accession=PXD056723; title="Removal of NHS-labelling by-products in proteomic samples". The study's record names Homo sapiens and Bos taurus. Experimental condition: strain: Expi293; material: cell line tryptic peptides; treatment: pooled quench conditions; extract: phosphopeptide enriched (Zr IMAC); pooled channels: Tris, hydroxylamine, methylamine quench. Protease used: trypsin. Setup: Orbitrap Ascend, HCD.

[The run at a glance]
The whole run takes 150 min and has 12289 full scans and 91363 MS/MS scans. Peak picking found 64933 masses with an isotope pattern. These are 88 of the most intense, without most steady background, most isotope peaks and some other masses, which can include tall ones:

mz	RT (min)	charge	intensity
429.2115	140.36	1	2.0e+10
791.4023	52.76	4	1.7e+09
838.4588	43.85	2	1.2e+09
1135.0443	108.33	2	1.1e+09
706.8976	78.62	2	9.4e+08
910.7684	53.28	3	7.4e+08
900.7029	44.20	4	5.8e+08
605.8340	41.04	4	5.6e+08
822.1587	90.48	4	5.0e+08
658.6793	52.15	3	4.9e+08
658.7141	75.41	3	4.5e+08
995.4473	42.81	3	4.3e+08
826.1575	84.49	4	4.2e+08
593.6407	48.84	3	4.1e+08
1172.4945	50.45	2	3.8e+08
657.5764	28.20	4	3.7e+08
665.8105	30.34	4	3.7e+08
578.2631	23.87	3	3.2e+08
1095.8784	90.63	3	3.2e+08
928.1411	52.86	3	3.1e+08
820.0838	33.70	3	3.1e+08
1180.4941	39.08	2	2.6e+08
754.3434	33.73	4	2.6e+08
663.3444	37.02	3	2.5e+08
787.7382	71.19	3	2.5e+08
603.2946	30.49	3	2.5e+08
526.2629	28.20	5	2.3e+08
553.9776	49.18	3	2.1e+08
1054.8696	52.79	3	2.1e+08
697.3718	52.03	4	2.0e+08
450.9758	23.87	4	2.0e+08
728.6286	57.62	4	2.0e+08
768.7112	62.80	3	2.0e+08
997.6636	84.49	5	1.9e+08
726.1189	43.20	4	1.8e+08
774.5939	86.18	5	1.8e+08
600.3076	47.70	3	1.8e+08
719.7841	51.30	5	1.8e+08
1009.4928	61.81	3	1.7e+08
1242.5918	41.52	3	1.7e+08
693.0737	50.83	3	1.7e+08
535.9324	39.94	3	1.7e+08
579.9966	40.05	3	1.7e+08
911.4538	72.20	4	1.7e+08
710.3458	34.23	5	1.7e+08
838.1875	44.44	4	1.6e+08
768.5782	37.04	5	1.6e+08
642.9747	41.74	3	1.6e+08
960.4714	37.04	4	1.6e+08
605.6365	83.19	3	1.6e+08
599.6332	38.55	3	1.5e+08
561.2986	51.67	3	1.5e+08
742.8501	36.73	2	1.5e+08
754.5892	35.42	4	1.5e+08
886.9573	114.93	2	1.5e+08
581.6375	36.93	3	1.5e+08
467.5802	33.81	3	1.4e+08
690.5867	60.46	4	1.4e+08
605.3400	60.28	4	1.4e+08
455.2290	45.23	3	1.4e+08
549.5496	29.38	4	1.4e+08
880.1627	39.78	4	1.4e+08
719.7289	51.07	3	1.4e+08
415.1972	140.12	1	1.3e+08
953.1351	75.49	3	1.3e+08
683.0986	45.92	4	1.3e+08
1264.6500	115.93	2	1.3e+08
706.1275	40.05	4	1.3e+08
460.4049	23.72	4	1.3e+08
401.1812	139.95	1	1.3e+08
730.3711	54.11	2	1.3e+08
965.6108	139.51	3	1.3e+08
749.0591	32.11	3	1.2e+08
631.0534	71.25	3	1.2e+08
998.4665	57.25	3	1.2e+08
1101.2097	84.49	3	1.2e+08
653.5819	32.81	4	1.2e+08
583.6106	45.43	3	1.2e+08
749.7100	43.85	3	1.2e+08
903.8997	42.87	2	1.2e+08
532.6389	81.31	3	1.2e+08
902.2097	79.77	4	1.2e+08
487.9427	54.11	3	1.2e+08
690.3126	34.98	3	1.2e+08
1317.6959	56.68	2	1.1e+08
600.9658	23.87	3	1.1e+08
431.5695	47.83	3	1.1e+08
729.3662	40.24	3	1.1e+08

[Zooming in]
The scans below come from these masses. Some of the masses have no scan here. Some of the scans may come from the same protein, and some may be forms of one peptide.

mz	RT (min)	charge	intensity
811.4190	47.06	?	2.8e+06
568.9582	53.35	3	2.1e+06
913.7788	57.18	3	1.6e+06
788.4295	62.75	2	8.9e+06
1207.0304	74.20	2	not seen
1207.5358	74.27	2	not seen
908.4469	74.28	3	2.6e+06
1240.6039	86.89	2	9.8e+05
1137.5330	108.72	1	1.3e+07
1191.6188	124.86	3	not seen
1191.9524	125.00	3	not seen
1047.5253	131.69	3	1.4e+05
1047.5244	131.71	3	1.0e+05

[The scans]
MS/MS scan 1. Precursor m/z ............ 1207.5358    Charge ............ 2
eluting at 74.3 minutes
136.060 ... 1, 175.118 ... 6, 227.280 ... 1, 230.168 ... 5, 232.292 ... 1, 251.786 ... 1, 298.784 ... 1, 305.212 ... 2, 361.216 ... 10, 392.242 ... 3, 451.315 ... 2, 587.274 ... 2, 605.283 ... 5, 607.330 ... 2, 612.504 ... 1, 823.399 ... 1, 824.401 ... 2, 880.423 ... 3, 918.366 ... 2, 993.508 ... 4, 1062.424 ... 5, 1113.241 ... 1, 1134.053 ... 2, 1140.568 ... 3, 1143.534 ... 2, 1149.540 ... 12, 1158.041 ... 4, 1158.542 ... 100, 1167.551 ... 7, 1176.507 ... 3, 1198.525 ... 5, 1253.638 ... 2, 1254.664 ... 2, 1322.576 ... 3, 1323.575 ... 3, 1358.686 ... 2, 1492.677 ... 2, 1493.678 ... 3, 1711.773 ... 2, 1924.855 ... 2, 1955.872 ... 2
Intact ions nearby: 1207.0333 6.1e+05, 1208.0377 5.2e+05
Top hit: [+304.2071]-SSQSEGIFLGSES[+79.9663]DEDSVR at M+1 (confidence 60%); [+304.2071]-SSQSEGIFLGS[+79.9663]ESDEDSVR at M+1 (confidence 40%)
The site of the modification is ambiguous.
From: Histone-lysine N-methyltransferase SETD2 (SETD2, Q9BYW2)
Marked peaks under the best match:
136.060 ... 1 ?, 175.118 ... 6 y1, 227.280 ... 1 ?, 230.168 ... 5 ?, 232.292 ... 1 ?, 251.786 ... 1 ?, 298.784 ... 1 ?, 305.212 ... 2 intact tag, 361.216 ... 10 y3, 392.242 ... 3 b1, 451.315 ... 2 ?, 587.274 ... 2 y5-H2O, 605.283 ... 5 y5, 607.330 ... 2 b3, 612.504 ... 1 ?, 823.399 ... 1 b5, 824.401 ... 2 b5+i, 880.423 ... 3 b6, 918.366 ... 2 y8-H3PO4, 993.508 ... 4 b7, 1062.424 ... 5 y10-H3PO4, 1113.241 ... 1 ?, 1134.053 ... 2 ?, 1140.568 ... 3 b8, 1143.534 ... 2 ?, 1149.540 ... 12 ?, 1158.041 ... 4 parent-H3PO4^2, 1158.542 ... 100 parent-H3PO4^2+i, 1167.551 ... 7 ?, 1176.507 ... 3 ?, 1198.525 ... 5 parent-NH3^2, 1253.638 ... 2 ?, 1254.664 ... 2 ?, 1322.576 ... 3 y12-H3PO4, 1323.575 ... 3 y12-H3PO4+i, 1358.686 ... 2 ?, 1492.677 ... 2 y14-H3PO4, 1493.678 ... 3 y14-H3PO4+i, 1711.773 ... 2 ?, 1924.855 ... 2 ?, 1955.872 ... 2 ?

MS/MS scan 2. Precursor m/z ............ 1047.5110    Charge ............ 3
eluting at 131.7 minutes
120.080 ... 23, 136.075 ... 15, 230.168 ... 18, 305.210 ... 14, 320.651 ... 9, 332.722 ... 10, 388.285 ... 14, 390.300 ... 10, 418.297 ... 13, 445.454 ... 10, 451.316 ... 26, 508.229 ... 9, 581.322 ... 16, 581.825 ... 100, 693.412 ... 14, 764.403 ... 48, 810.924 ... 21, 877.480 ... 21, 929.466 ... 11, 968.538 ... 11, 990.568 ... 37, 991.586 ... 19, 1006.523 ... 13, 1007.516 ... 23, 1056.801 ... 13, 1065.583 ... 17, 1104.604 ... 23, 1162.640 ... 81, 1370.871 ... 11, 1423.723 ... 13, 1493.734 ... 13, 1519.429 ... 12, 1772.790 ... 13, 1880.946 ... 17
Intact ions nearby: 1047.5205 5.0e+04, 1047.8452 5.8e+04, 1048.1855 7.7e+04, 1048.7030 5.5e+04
Top hit: [+304.2071]-LGSSDILNYS[+79.9663]GNLMEPPFQNQK[+304.2071] (confidence 85%)
From: Thioredoxin domain-containing protein 9 (TXNDC9, O14530)
Marked peaks:
120.080 ... 23 imm(F), 136.075 ... 15 imm(Y), 230.168 ... 18 ?, 305.210 ... 14 intact tag, 320.651 ... 9 ?, 332.722 ... 10 ?, 388.285 ... 14 ?, 390.300 ... 10 a1, 418.297 ... 13 b1, 445.454 ... 10 ?, 451.316 ... 26 y1, 508.229 ... 9 ?, 581.322 ... 16 ?, 581.825 ... 100 y7^2, 693.412 ... 14 y3, 764.403 ... 48 b5, 810.924 ... 21 ?, 877.480 ... 21 b6, 929.466 ... 11 ?, 968.538 ... 11 y5, 990.568 ... 37 b7, 991.586 ... 19 ?, 1006.523 ... 13 ?, 1007.516 ... 23 ?, 1056.801 ... 13 ?, 1065.583 ... 17 y6, 1104.604 ... 23 b8, 1162.640 ... 81 y7, 1370.871 ... 11 ?, 1423.723 ... 13 ?, 1493.734 ... 13 ?, 1519.429 ... 12 ?, 1772.790 ... 13 ?, 1880.946 ... 17 ?

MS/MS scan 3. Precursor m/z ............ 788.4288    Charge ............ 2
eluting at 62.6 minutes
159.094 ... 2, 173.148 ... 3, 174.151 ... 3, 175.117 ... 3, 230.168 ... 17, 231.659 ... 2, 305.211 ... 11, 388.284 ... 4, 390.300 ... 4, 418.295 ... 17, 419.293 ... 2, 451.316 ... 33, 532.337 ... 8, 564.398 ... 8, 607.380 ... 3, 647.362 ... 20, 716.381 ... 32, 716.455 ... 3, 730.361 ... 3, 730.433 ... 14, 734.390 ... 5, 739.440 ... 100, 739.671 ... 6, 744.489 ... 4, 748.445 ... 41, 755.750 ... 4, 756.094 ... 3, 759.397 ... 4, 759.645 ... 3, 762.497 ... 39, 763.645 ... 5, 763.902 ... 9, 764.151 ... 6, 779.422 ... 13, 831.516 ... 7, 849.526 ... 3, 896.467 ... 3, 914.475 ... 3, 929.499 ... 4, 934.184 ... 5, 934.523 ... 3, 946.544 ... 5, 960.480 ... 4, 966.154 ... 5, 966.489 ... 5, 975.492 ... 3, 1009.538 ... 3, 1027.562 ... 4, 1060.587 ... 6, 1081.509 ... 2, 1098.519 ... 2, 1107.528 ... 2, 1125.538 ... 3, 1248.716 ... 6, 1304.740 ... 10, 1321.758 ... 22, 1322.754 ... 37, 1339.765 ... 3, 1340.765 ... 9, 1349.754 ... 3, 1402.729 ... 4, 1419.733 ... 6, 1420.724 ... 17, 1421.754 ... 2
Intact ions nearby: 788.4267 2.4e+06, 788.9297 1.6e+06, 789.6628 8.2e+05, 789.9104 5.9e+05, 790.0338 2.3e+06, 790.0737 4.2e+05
Top hit: [+304.2071]-LNDS[+79.9663]PTLK[+304.2071] (confidence 99%)
From: Histone-lysine N-methyltransferase SETD2 (SETD2, Q9BYW2)
Marked peaks:
159.094 ... 2 ?, 173.148 ... 3 ?, 174.151 ... 3 ?, 175.117 ... 3 ?, 230.168 ... 17 ?, 231.659 ... 2 ?, 305.211 ... 11 intact tag, 388.284 ... 4 ?, 390.300 ... 4 a1, 418.295 ... 17 b1, 419.293 ... 2 ?, 451.316 ... 33 y1, 532.337 ... 8 b2, 564.398 ... 8 y2, 607.380 ... 3 ?, 647.362 ... 20 b3, 716.381 ... 32 b4-H3PO4, 716.455 ... 3 ?, 730.361 ... 3 ?, 730.433 ... 14 ?, 734.390 ... 5 ?, 739.440 ... 100 parent-H3PO4^2, 739.671 ... 6 ?, 744.489 ... 4 y4-H2O, 748.445 ... 41 ?, 755.750 ... 4 ?, 756.094 ... 3 ?, 759.397 ... 4 ?, 759.645 ... 3 ?, 762.497 ... 39 y4, 763.645 ... 5 ?, 763.902 ... 9 ?, 764.151 ... 6 ?, 779.422 ... 13 parent-H2O^2, 831.516 ... 7 y5-H3PO4, 849.526 ... 3 ?, 896.467 ... 3 ?, 914.475 ... 3 b6-H3PO4, 929.499 ... 4 y5, 934.184 ... 5 ?, 934.523 ... 3 ?, 946.544 ... 5 y6-H3PO4, 960.480 ... 4 ?, 966.154 ... 5 ?, 966.489 ... 5 ?, 975.492 ... 3 ?, 1009.538 ... 3 ?, 1027.562 ... 4 b7-H3PO4, 1060.587 ... 6 y7-H3PO4, 1081.509 ... 2 ?, 1098.519 ... 2 ?, 1107.528 ... 2 b7-H2O, 1125.538 ... 3 b7, 1248.716 ... 6 ?, 1304.740 ... 10 ?, 1321.758 ... 22 ?, 1322.754 ... 37 ?, 1339.765 ... 3 ?, 1340.765 ... 9 ?, 1349.754 ... 3 ?, 1402.729 ... 4 ?, 1419.733 ... 6 ?, 1420.724 ... 17 ?, 1421.754 ... 2 ?

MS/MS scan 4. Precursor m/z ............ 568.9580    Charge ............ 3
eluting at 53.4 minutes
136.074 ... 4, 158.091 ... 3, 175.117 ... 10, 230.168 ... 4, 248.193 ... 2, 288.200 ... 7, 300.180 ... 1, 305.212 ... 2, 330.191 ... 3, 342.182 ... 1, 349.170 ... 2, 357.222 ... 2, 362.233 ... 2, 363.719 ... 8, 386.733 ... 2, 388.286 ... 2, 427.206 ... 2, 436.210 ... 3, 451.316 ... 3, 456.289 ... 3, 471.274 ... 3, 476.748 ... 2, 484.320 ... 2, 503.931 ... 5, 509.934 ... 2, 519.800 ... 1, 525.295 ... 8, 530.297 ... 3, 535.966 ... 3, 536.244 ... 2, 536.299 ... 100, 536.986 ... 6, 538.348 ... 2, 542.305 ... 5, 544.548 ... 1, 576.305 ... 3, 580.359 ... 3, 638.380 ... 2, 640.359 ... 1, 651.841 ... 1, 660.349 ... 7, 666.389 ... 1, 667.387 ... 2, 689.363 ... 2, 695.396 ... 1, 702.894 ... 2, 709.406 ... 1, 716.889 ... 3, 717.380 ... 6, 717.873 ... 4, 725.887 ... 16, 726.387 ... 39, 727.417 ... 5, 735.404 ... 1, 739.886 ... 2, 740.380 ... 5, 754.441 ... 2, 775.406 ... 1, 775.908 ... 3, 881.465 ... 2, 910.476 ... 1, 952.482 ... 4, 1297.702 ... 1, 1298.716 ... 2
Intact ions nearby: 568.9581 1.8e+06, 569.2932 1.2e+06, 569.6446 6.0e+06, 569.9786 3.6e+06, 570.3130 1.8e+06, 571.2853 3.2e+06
Top hit: [+304.2071]-GYLGGENRVS[+79.9663]IR (confidence 99%)
From: Histone-lysine N-methyltransferase SETD2 (SETD2, Q9BYW2)
Marked peaks:
136.074 ... 4 imm(Y), 158.091 ... 3 y1-NH3, 175.117 ... 10 y1, 230.168 ... 4 ?, 248.193 ... 2 ?, 288.200 ... 7 y2, 300.180 ... 1 ?, 305.212 ... 2 intact tag, 330.191 ... 3 ?, 342.182 ... 1 ?, 349.170 ... 2 ?, 357.222 ... 2 y3-H3PO4, 362.233 ... 2 b1, 363.719 ... 8 y6-H3PO4^2, 386.733 ... 2 ?, 388.286 ... 2 ?, 427.206 ... 2 ?, 436.210 ... 3 ?, 451.316 ... 3 ?, 456.289 ... 3 y4-H3PO4, 471.274 ... 3 ?, 476.748 ... 2 ?, 484.320 ... 2 ?, 503.931 ... 5 ?, 509.934 ... 2 ?, 519.800 ... 1 ?, 525.295 ... 8 b2, 530.297 ... 3 ?, 535.966 ... 3 ?, 536.244 ... 2 ?, 536.299 ... 100 parent-H3PO4^3, 536.986 ... 6 ?, 538.348 ... 2 ?, 542.305 ... 5 ?, 544.548 ... 1 ?, 576.305 ... 3 b8^2, 580.359 ... 3 ?, 638.380 ... 2 b3, 640.359 ... 1 ?, 651.841 ... 1 ?, 660.349 ... 7 b10-H3PO4^2, 666.389 ... 1 ?, 667.387 ... 2 ?, 689.363 ... 2 ?, 695.396 ... 1 b4, 702.894 ... 2 ?, 709.406 ... 1 ?, 716.889 ... 3 b11-H3PO4^2, 717.380 ... 6 ?, 717.873 ... 4 ?, 725.887 ... 16 ?, 726.387 ... 39 ?, 727.417 ... 5 ?, 735.404 ... 1 ?, 739.886 ... 2 ?, 740.380 ... 5 ?, 754.441 ... 2 ?, 775.406 ... 1 ?, 775.908 ... 3 ?, 881.465 ... 2 b6, 910.476 ... 1 ?, 952.482 ... 4 ?, 1297.702 ... 1 ?, 1298.716 ... 2 ?

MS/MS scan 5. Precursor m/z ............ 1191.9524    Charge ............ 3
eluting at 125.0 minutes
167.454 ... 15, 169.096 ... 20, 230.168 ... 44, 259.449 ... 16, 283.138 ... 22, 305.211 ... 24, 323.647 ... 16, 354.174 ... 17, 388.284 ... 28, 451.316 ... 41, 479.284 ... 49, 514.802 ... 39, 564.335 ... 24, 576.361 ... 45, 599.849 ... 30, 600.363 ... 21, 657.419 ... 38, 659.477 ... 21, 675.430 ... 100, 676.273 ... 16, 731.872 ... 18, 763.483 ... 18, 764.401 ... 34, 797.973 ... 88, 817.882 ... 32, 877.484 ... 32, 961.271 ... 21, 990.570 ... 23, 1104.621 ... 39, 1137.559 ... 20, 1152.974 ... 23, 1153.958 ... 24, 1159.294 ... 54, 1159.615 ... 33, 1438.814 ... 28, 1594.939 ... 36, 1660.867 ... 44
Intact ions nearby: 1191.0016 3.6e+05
Top hit: [+304.2071]-LGSSDILNYS[+79.9663]GNLMEPPFQNQK[+304.2071]K[+304.2071] at M+1 (confidence 65%); [+304.2071]-LGSSDILNY[+79.9663]SGNLMEPPFQNQK[+304.2071]K[+304.2071] at M+1 (confidence 20%)
The site of the modification is ambiguous.
From: Thioredoxin domain-containing protein 9 (TXNDC9, O14530)
Marked peaks under the best match:
167.454 ... 15 ?, 169.096 ... 20 ?, 230.168 ... 44 ?, 259.449 ... 16 ?, 283.138 ... 22 ?, 305.211 ... 24 intact tag, 323.647 ... 16 ?, 354.174 ... 17 ?, 388.284 ... 28 ?, 451.316 ... 41 y1, 479.284 ... 49 ?, 514.802 ... 39 ?, 564.335 ... 24 ?, 576.361 ... 45 ?, 599.849 ... 30 ?, 600.363 ... 21 ?, 657.419 ... 38 ?, 659.477 ... 21 ?, 675.430 ... 100 ?, 676.273 ... 16 ?, 731.872 ... 18 ?, 763.483 ... 18 ?, 764.401 ... 34 b5, 797.973 ... 88 y8^2, 817.882 ... 32 ?, 877.484 ... 32 b6, 961.271 ... 21 ?, 990.570 ... 23 b7, 1104.621 ... 39 b8, 1137.559 ... 20 ?, 1152.974 ... 23 ?, 1153.958 ... 24 ?, 1159.294 ... 54 ?, 1159.615 ... 33 ?, 1438.814 ... 28 ?, 1594.939 ... 36 y8, 1660.867 ... 44 ?

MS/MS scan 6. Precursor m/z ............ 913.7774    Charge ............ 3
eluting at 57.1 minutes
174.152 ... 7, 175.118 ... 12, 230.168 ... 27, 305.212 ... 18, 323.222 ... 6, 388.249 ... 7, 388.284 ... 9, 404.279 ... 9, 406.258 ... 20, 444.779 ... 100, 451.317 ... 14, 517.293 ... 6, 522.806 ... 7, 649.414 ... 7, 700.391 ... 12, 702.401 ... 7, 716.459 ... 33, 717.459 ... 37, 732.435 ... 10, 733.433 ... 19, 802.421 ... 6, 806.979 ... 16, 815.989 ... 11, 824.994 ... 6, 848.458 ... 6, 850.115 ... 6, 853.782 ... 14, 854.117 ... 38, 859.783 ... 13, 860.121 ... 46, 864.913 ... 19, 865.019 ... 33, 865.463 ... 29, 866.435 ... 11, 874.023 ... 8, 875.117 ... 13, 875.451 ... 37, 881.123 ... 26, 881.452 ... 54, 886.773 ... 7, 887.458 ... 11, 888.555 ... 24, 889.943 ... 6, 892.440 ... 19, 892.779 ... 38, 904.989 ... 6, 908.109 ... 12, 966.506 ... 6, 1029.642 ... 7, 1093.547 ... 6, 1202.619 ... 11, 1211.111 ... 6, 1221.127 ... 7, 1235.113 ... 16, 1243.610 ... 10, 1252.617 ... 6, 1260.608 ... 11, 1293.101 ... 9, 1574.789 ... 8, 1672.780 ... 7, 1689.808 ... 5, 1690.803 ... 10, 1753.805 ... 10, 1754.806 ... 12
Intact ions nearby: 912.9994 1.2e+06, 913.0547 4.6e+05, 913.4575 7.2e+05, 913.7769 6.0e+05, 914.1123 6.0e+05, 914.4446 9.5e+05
Top hit: [+304.2071]-M[+15.9949]EIGDTLSTAEESS[+79.9663]PPK[+304.2071]SR (confidence 45%); [+304.2071]-M[+15.9949]EIGDTLSTAEES[+79.9663]SPPK[+304.2071]SR (confidence 5%)
The site of the modification is ambiguous.
From: Histone-lysine N-methyltransferase SETD2 (SETD2, Q9BYW2), if the peptide is right
Marked peaks under the best match:
174.152 ... 7 ?, 175.118 ... 12 y1, 230.168 ... 27 ?, 305.212 ... 18 intact tag, 323.222 ... 6 ?, 388.249 ... 7 ?, 388.284 ... 9 ?, 404.279 ... 9 ?, 406.258 ... 20 ?, 444.779 ... 100 y5^2, 451.317 ... 14 ?, 517.293 ... 6 b2-CH4SO, 522.806 ... 7 y7-H3PO4^2, 649.414 ... 7 ?, 700.391 ... 12 ?, 702.401 ... 7 ?, 716.459 ... 33 ?, 717.459 ... 37 ?, 732.435 ... 10 ?, 733.433 ... 19 ?, 802.421 ... 6 b5-CH4SO, 806.979 ... 16 ?, 815.989 ... 11 ?, 824.994 ... 6 ?, 848.458 ... 6 ?, 850.115 ... 6 ?, 853.782 ... 14 ?, 854.117 ... 38 ?, 859.783 ... 13 ?, 860.121 ... 46 ?, 864.913 ... 19 ?, 865.019 ... 33 ?, 865.463 ... 29 ?, 866.435 ... 11 b5, 874.023 ... 8 ?, 875.117 ... 13 ?, 875.451 ... 37 ?, 881.123 ... 26 parent-H3PO4^3, 881.452 ... 54 parent-H3PO4^3+i, 886.773 ... 7 ?, 887.458 ... 11 ?, 888.555 ... 24 y5, 889.943 ... 6 ?, 892.440 ... 19 ?, 892.779 ... 38 ?, 904.989 ... 6 ?, 908.109 ... 12 parent-NH3^3, 966.506 ... 6 ?, 1029.642 ... 7 ?, 1093.547 ... 6 ?, 1202.619 ... 11 ?, 1211.111 ... 6 ?, 1221.127 ... 7 ?, 1235.113 ... 16 ?, 1243.610 ... 10 ?, 1252.617 ... 6 ?, 1260.608 ... 11 ?, 1293.101 ... 9 ?, 1574.789 ... 8 ?, 1672.780 ... 7 ?, 1689.808 ... 5 ?, 1690.803 ... 10 ?, 1753.805 ... 10 b14-H3PO4, 1754.806 ... 12 b14-H3PO4+i

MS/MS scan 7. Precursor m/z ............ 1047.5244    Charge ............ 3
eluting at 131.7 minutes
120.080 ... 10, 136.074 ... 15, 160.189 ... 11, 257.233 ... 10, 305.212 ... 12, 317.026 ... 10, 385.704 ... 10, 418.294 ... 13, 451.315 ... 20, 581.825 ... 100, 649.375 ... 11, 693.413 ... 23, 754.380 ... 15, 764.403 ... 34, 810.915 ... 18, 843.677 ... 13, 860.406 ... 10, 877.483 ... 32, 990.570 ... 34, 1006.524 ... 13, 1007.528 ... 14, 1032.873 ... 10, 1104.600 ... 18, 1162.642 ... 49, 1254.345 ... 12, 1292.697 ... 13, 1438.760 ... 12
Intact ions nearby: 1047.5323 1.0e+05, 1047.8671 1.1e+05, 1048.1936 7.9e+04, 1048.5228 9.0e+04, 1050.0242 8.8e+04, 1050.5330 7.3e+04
Same precursor as scan 2 and at about the same time. Recurring here: that scan's b1, b5, b6, b7, y1, y3, y7 and y7^2.
Top hit: [+304.2071]-LGSSDILNYS[+79.9663]GNLMEPPFQNQK[+304.2071] (confidence 85%)
From: Thioredoxin domain-containing protein 9 (TXNDC9, O14530)
Marked peaks:
120.080 ... 10 imm(F), 136.074 ... 15 imm(Y), 160.189 ... 11 ?, 257.233 ... 10 ?, 305.212 ... 12 intact tag, 317.026 ... 10 ?, 385.704 ... 10 ?, 418.294 ... 13 b1, 451.315 ... 20 y1, 581.825 ... 100 y7^2, 649.375 ... 11 b4, 693.413 ... 23 y3, 754.380 ... 15 ?, 764.403 ... 34 b5, 810.915 ... 18 ?, 843.677 ... 13 ?, 860.406 ... 10 y19^3, 877.483 ... 32 b6, 990.570 ... 34 b7, 1006.524 ... 13 ?, 1007.528 ... 14 ?, 1032.873 ... 10 ?, 1104.600 ... 18 ?, 1162.642 ... 49 y7, 1254.345 ... 12 ?, 1292.697 ... 13 ?, 1438.760 ... 12 ?

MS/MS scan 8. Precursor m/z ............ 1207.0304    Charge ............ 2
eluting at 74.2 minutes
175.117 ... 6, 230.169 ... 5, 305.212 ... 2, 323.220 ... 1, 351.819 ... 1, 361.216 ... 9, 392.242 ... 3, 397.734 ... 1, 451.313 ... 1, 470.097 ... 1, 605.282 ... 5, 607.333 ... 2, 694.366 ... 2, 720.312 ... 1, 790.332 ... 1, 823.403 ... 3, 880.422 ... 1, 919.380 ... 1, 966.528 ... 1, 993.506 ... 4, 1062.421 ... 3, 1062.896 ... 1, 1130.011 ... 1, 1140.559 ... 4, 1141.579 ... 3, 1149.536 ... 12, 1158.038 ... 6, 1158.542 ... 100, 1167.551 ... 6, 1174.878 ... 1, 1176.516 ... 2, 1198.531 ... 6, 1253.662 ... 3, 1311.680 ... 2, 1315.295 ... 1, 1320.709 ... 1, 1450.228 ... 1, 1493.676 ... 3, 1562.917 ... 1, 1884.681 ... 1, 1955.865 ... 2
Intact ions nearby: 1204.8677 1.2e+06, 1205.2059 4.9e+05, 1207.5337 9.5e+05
Top hit: [+304.2071]-SSQSEGIFLGS[+79.9663]ESDEDSVR (confidence 55%); [+304.2071]-SSQSEGIFLGSES[+79.9663]DEDSVR (confidence 45%)
The site of the modification is ambiguous.
From: Histone-lysine N-methyltransferase SETD2 (SETD2, Q9BYW2)
Marked peaks under the best match:
175.117 ... 6 y1, 230.169 ... 5 ?, 305.212 ... 2 intact tag, 323.220 ... 1 ?, 351.819 ... 1 ?, 361.216 ... 9 y3, 392.242 ... 3 b1, 397.734 ... 1 ?, 451.313 ... 1 ?, 470.097 ... 1 ?, 605.282 ... 5 y5, 607.333 ... 2 b3, 694.366 ... 2 b4, 720.312 ... 1 y6, 790.332 ... 1 ?, 823.403 ... 3 b5, 880.422 ... 1 b6, 919.380 ... 1 ?, 966.528 ... 1 ?, 993.506 ... 4 b7, 1062.421 ... 3 y10-H3PO4, 1062.896 ... 1 ?, 1130.011 ... 1 ?, 1140.559 ... 4 ?, 1141.579 ... 3 ?, 1149.536 ... 12 ?, 1158.038 ... 6 parent-H3PO4^2, 1158.542 ... 100 ?, 1167.551 ... 6 ?, 1174.878 ... 1 ?, 1176.516 ... 2 ?, 1198.531 ... 6 ?, 1253.662 ... 3 b9, 1311.680 ... 2 ?, 1315.295 ... 1 ?, 1320.709 ... 1 ?, 1450.228 ... 1 ?, 1493.676 ... 3 ?, 1562.917 ... 1 ?, 1884.681 ... 1 ?, 1955.865 ... 2 ?

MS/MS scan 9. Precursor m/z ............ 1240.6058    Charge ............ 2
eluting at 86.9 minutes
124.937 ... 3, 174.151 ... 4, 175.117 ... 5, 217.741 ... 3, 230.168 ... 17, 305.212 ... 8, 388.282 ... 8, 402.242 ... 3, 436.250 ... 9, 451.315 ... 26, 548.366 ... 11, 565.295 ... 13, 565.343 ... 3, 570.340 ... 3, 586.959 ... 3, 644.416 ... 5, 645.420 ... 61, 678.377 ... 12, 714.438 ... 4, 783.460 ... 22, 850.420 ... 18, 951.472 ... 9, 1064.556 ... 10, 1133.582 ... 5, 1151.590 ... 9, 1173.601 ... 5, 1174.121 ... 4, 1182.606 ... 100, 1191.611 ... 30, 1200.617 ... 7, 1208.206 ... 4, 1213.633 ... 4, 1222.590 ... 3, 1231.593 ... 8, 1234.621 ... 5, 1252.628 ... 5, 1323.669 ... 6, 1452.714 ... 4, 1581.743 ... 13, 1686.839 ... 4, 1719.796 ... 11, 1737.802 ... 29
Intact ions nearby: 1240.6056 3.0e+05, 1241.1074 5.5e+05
Top hit: [+304.2071]-MEIGDTLSTAEESS[+79.9663]PPK[+304.2071] (confidence 95%)
From: Histone-lysine N-methyltransferase SETD2 (SETD2, Q9BYW2)
Marked peaks:
124.937 ... 3 ?, 174.151 ... 4 ?, 175.117 ... 5 ?, 217.741 ... 3 ?, 230.168 ... 17 ?, 305.212 ... 8 intact tag, 388.282 ... 8 ?, 402.242 ... 3 ?, 436.250 ... 9 b1, 451.315 ... 26 y1, 548.366 ... 11 y2, 565.295 ... 13 b2, 565.343 ... 3 ?, 570.340 ... 3 ?, 586.959 ... 3 ?, 644.416 ... 5 ?, 645.420 ... 61 y3, 678.377 ... 12 b3, 714.438 ... 4 y4-H3PO4, 783.460 ... 22 ?, 850.420 ... 18 b5, 951.472 ... 9 b6, 1064.556 ... 10 b7, 1133.582 ... 5 b8-H2O, 1151.590 ... 9 b8, 1173.601 ... 5 ?, 1174.121 ... 4 ?, 1182.606 ... 100 ?, 1191.611 ... 30 parent-H3PO4^2, 1200.617 ... 7 ?, 1208.206 ... 4 ?, 1213.633 ... 4 ?, 1222.590 ... 3 ?, 1231.593 ... 8 parent-H2O^2, 1234.621 ... 5 b9-H2O, 1252.628 ... 5 b9, 1323.669 ... 6 b10, 1452.714 ... 4 b11, 1581.743 ... 13 b12, 1686.839 ... 4 ?, 1719.796 ... 11 ?, 1737.802 ... 29 b14-H3PO4

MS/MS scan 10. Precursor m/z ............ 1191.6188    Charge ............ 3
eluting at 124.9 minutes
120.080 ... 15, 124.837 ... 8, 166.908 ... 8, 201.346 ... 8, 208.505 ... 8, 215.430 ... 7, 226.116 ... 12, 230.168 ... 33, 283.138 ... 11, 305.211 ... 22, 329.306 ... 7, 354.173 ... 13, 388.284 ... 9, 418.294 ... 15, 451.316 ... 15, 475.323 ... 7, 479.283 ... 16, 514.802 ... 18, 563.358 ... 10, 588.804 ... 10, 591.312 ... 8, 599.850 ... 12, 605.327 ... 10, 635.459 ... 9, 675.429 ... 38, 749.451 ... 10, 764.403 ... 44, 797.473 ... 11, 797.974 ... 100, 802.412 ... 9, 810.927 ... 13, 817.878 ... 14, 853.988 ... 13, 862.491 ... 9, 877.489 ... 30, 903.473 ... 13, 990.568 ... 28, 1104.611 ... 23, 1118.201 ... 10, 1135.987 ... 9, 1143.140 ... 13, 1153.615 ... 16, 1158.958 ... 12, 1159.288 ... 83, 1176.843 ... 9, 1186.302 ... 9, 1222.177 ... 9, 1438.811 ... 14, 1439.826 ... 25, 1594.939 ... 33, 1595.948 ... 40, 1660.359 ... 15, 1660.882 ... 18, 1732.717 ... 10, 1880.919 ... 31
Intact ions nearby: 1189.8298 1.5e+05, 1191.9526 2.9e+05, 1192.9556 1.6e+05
Relative to scan 7, the neutral mass is about 432.28 Da heavier. The peaks in common include that scan's b1, b5, b6, b7 and y1. Shifted by that mass, divided by the ion's charge: scan 7's y7 to 1594.939 (y8 here), y7^2 to 797.974 (y8^2 here).
Top hit: [+304.2071]-LGSSDILNYS[+79.9663]GNLMEPPFQNQK[+304.2071]K[+304.2071] (confidence 95%)
From: Thioredoxin domain-containing protein 9 (TXNDC9, O14530)
Marked peaks:
120.080 ... 15 imm(F), 124.837 ... 8 ?, 166.908 ... 8 ?, 201.346 ... 8 ?, 208.505 ... 8 ?, 215.430 ... 7 ?, 226.116 ... 12 ?, 230.168 ... 33 ?, 283.138 ... 11 ?, 305.211 ... 22 intact tag, 329.306 ... 7 ?, 354.173 ... 13 ?, 388.284 ... 9 ?, 418.294 ... 15 b1, 451.316 ... 15 y1, 475.323 ... 7 ?, 479.283 ... 16 ?, 514.802 ... 18 ?, 563.358 ... 10 y4^2, 588.804 ... 10 ?, 591.312 ... 8 ?, 599.850 ... 12 ?, 605.327 ... 10 ?, 635.459 ... 9 ?, 675.429 ... 38 ?, 749.451 ... 10 y7^2, 764.403 ... 44 b5, 797.473 ... 11 ?, 797.974 ... 100 y8^2, 802.412 ... 9 ?, 810.927 ... 13 ?, 817.878 ... 14 ?, 853.988 ... 13 y9-NH3^2, 862.491 ... 9 y9^2, 877.489 ... 30 b6, 903.473 ... 13 ?, 990.568 ... 28 b7, 1104.611 ... 23 b8, 1118.201 ... 10 ?, 1135.987 ... 9 ?, 1143.140 ... 13 ?, 1153.615 ... 16 ?, 1158.958 ... 12 parent-H3PO4^3, 1159.288 ... 83 ?, 1176.843 ... 9 ?, 1186.302 ... 9 ?, 1222.177 ... 9 ?, 1438.811 ... 14 ?, 1439.826 ... 25 ?, 1594.939 ... 33 y8, 1595.948 ... 40 y8+i, 1660.359 ... 15 ?, 1660.882 ... 18 ?, 1732.717 ... 10 ?, 1880.919 ... 31 b15-H3PO4

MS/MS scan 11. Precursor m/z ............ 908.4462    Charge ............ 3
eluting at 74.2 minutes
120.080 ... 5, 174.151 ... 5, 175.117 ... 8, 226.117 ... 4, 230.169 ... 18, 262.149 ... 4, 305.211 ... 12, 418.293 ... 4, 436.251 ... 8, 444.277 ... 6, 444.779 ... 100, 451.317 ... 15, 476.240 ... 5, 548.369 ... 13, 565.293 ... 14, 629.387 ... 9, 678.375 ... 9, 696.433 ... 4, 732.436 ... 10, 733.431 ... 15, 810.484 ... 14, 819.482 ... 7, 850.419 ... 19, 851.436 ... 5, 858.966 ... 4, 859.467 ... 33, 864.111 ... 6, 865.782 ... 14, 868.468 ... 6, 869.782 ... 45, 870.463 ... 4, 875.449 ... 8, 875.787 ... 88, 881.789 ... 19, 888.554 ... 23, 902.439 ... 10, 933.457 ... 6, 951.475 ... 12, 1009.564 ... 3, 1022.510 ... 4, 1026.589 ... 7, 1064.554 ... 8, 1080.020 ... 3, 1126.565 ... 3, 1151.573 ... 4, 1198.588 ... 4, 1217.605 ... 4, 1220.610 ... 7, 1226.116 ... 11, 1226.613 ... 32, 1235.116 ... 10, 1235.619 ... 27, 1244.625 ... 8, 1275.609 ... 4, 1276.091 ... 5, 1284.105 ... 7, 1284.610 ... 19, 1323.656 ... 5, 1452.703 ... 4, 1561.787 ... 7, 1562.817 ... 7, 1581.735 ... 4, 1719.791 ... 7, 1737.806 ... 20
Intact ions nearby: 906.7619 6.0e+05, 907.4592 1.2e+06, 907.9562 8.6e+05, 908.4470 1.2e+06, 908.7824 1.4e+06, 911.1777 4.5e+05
Relative to scan 9, the neutral mass is about 243.12 Da heavier. Recurring here: scan 9's b3, b5, b6, b7, b8, b10, b11 and b12. Moved by the same mass: scan 9's y3 to 888.554 (y5 here).
Top hit: [+304.2071]-MEIGDTLSTAEESS[+79.9663]PPK[+304.2071]SR (confidence 90%); [+304.2071]-MEIGDTLSTAEES[+79.9663]SPPK[+304.2071]SR (confidence 10%)
The site of the modification is ambiguous.
From: Histone-lysine N-methyltransferase SETD2 (SETD2, Q9BYW2)
Marked peaks under the best match:
120.080 ... 5 ?, 174.151 ... 5 ?, 175.117 ... 8 y1, 226.117 ... 4 ?, 230.169 ... 18 ?, 262.149 ... 4 y2, 305.211 ... 12 intact tag, 418.293 ... 4 ?, 436.251 ... 8 b1, 444.277 ... 6 ?, 444.779 ... 100 y5^2, 451.317 ... 15 ?, 476.240 ... 5 ?, 548.369 ... 13 ?, 565.293 ... 14 b2, 629.387 ... 9 ?, 678.375 ... 9 b3, 696.433 ... 4 ?, 732.436 ... 10 ?, 733.431 ... 15 ?, 810.484 ... 14 ?, 819.482 ... 7 ?, 850.419 ... 19 b5, 851.436 ... 5 ?, 858.966 ... 4 ?, 859.467 ... 33 ?, 864.111 ... 6 ?, 865.782 ... 14 ?, 868.468 ... 6 ?, 869.782 ... 45 ?, 870.463 ... 4 ?, 875.449 ... 8 ?, 875.787 ... 88 parent-H3PO4^3, 881.789 ... 19 ?, 888.554 ... 23 y5, 902.439 ... 10 parent-H2O^3, 933.457 ... 6 b6-H2O, 951.475 ... 12 b6, 1009.564 ... 3 ?, 1022.510 ... 4 ?, 1026.589 ... 7 ?, 1064.554 ... 8 b7, 1080.020 ... 3 y17^2, 1126.565 ... 3 ?, 1151.573 ... 4 b8, 1198.588 ... 4 ?, 1217.605 ... 4 ?, 1220.610 ... 7 ?, 1226.116 ... 11 b18-H3PO4^2, 1226.613 ... 32 b18-H3PO4^2+i, 1235.116 ... 10 ?, 1235.619 ... 27 ?, 1244.625 ... 8 ?, 1275.609 ... 4 ?, 1276.091 ... 5 ?, 1284.105 ... 7 ?, 1284.610 ... 19 ?, 1323.656 ... 5 b10, 1452.703 ... 4 b11, 1561.787 ... 7 y12-H3PO4, 1562.817 ... 7 ?, 1581.735 ... 4 b12, 1719.791 ... 7 ?, 1737.806 ... 20 b14-H3PO4

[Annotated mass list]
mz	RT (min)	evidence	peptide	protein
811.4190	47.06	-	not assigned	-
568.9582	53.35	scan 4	[+304.2071]-GYLGGENRVS[+79.9663]IR	SETD2
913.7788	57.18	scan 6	[+304.2071]-M[+15.9949]EIGDTLSTAEESS[+79.9663]PPK[+304.2071]SR (only a guess)	SETD2, if the peptide is right
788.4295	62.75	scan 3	[+304.2071]-LNDS[+79.9663]PTLK[+304.2071]	SETD2
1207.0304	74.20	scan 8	[+304.2071]-SSQSEGIFLGS[+79.9663]ESDEDSVR (site uncertain)	SETD2
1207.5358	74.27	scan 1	[+304.2071]-SSQSEGIFLGSES[+79.9663]DEDSVR at M+1 (site uncertain)	SETD2
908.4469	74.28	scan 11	[+304.2071]-MEIGDTLSTAEESS[+79.9663]PPK[+304.2071]SR (site uncertain)	SETD2
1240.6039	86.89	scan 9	[+304.2071]-MEIGDTLSTAEESS[+79.9663]PPK[+304.2071]	SETD2
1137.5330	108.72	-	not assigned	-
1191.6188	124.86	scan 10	[+304.2071]-LGSSDILNYS[+79.9663]GNLMEPPFQNQK[+304.2071]K[+304.2071]	TXNDC9
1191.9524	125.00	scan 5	[+304.2071]-LGSSDILNYS[+79.9663]GNLMEPPFQNQK[+304.2071]K[+304.2071] at M+1 (site uncertain)	TXNDC9
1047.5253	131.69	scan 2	[+304.2071]-LGSSDILNYS[+79.9663]GNLMEPPFQNQK[+304.2071]	TXNDC9
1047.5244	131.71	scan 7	[+304.2071]-LGSSDILNYS[+79.9663]GNLMEPPFQNQK[+304.2071]	TXNDC9

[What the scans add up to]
- Scans 1, 3, 4, 8, 9 and 11: 5 peptides of Histone-lysine N-methyltransferase SETD2 (SETD2, Q9BYW2). These scans cover residues 118-136, 311-329, 621-628 and 1687-1698 of its 2564 residues. Scan 6 may belong here too.
- Scans 2, 5, 7 and 10: 2 peptides of Thioredoxin domain-containing protein 9 (TXNDC9, O14530). These scans cover residues 179-201 of its 226 residues.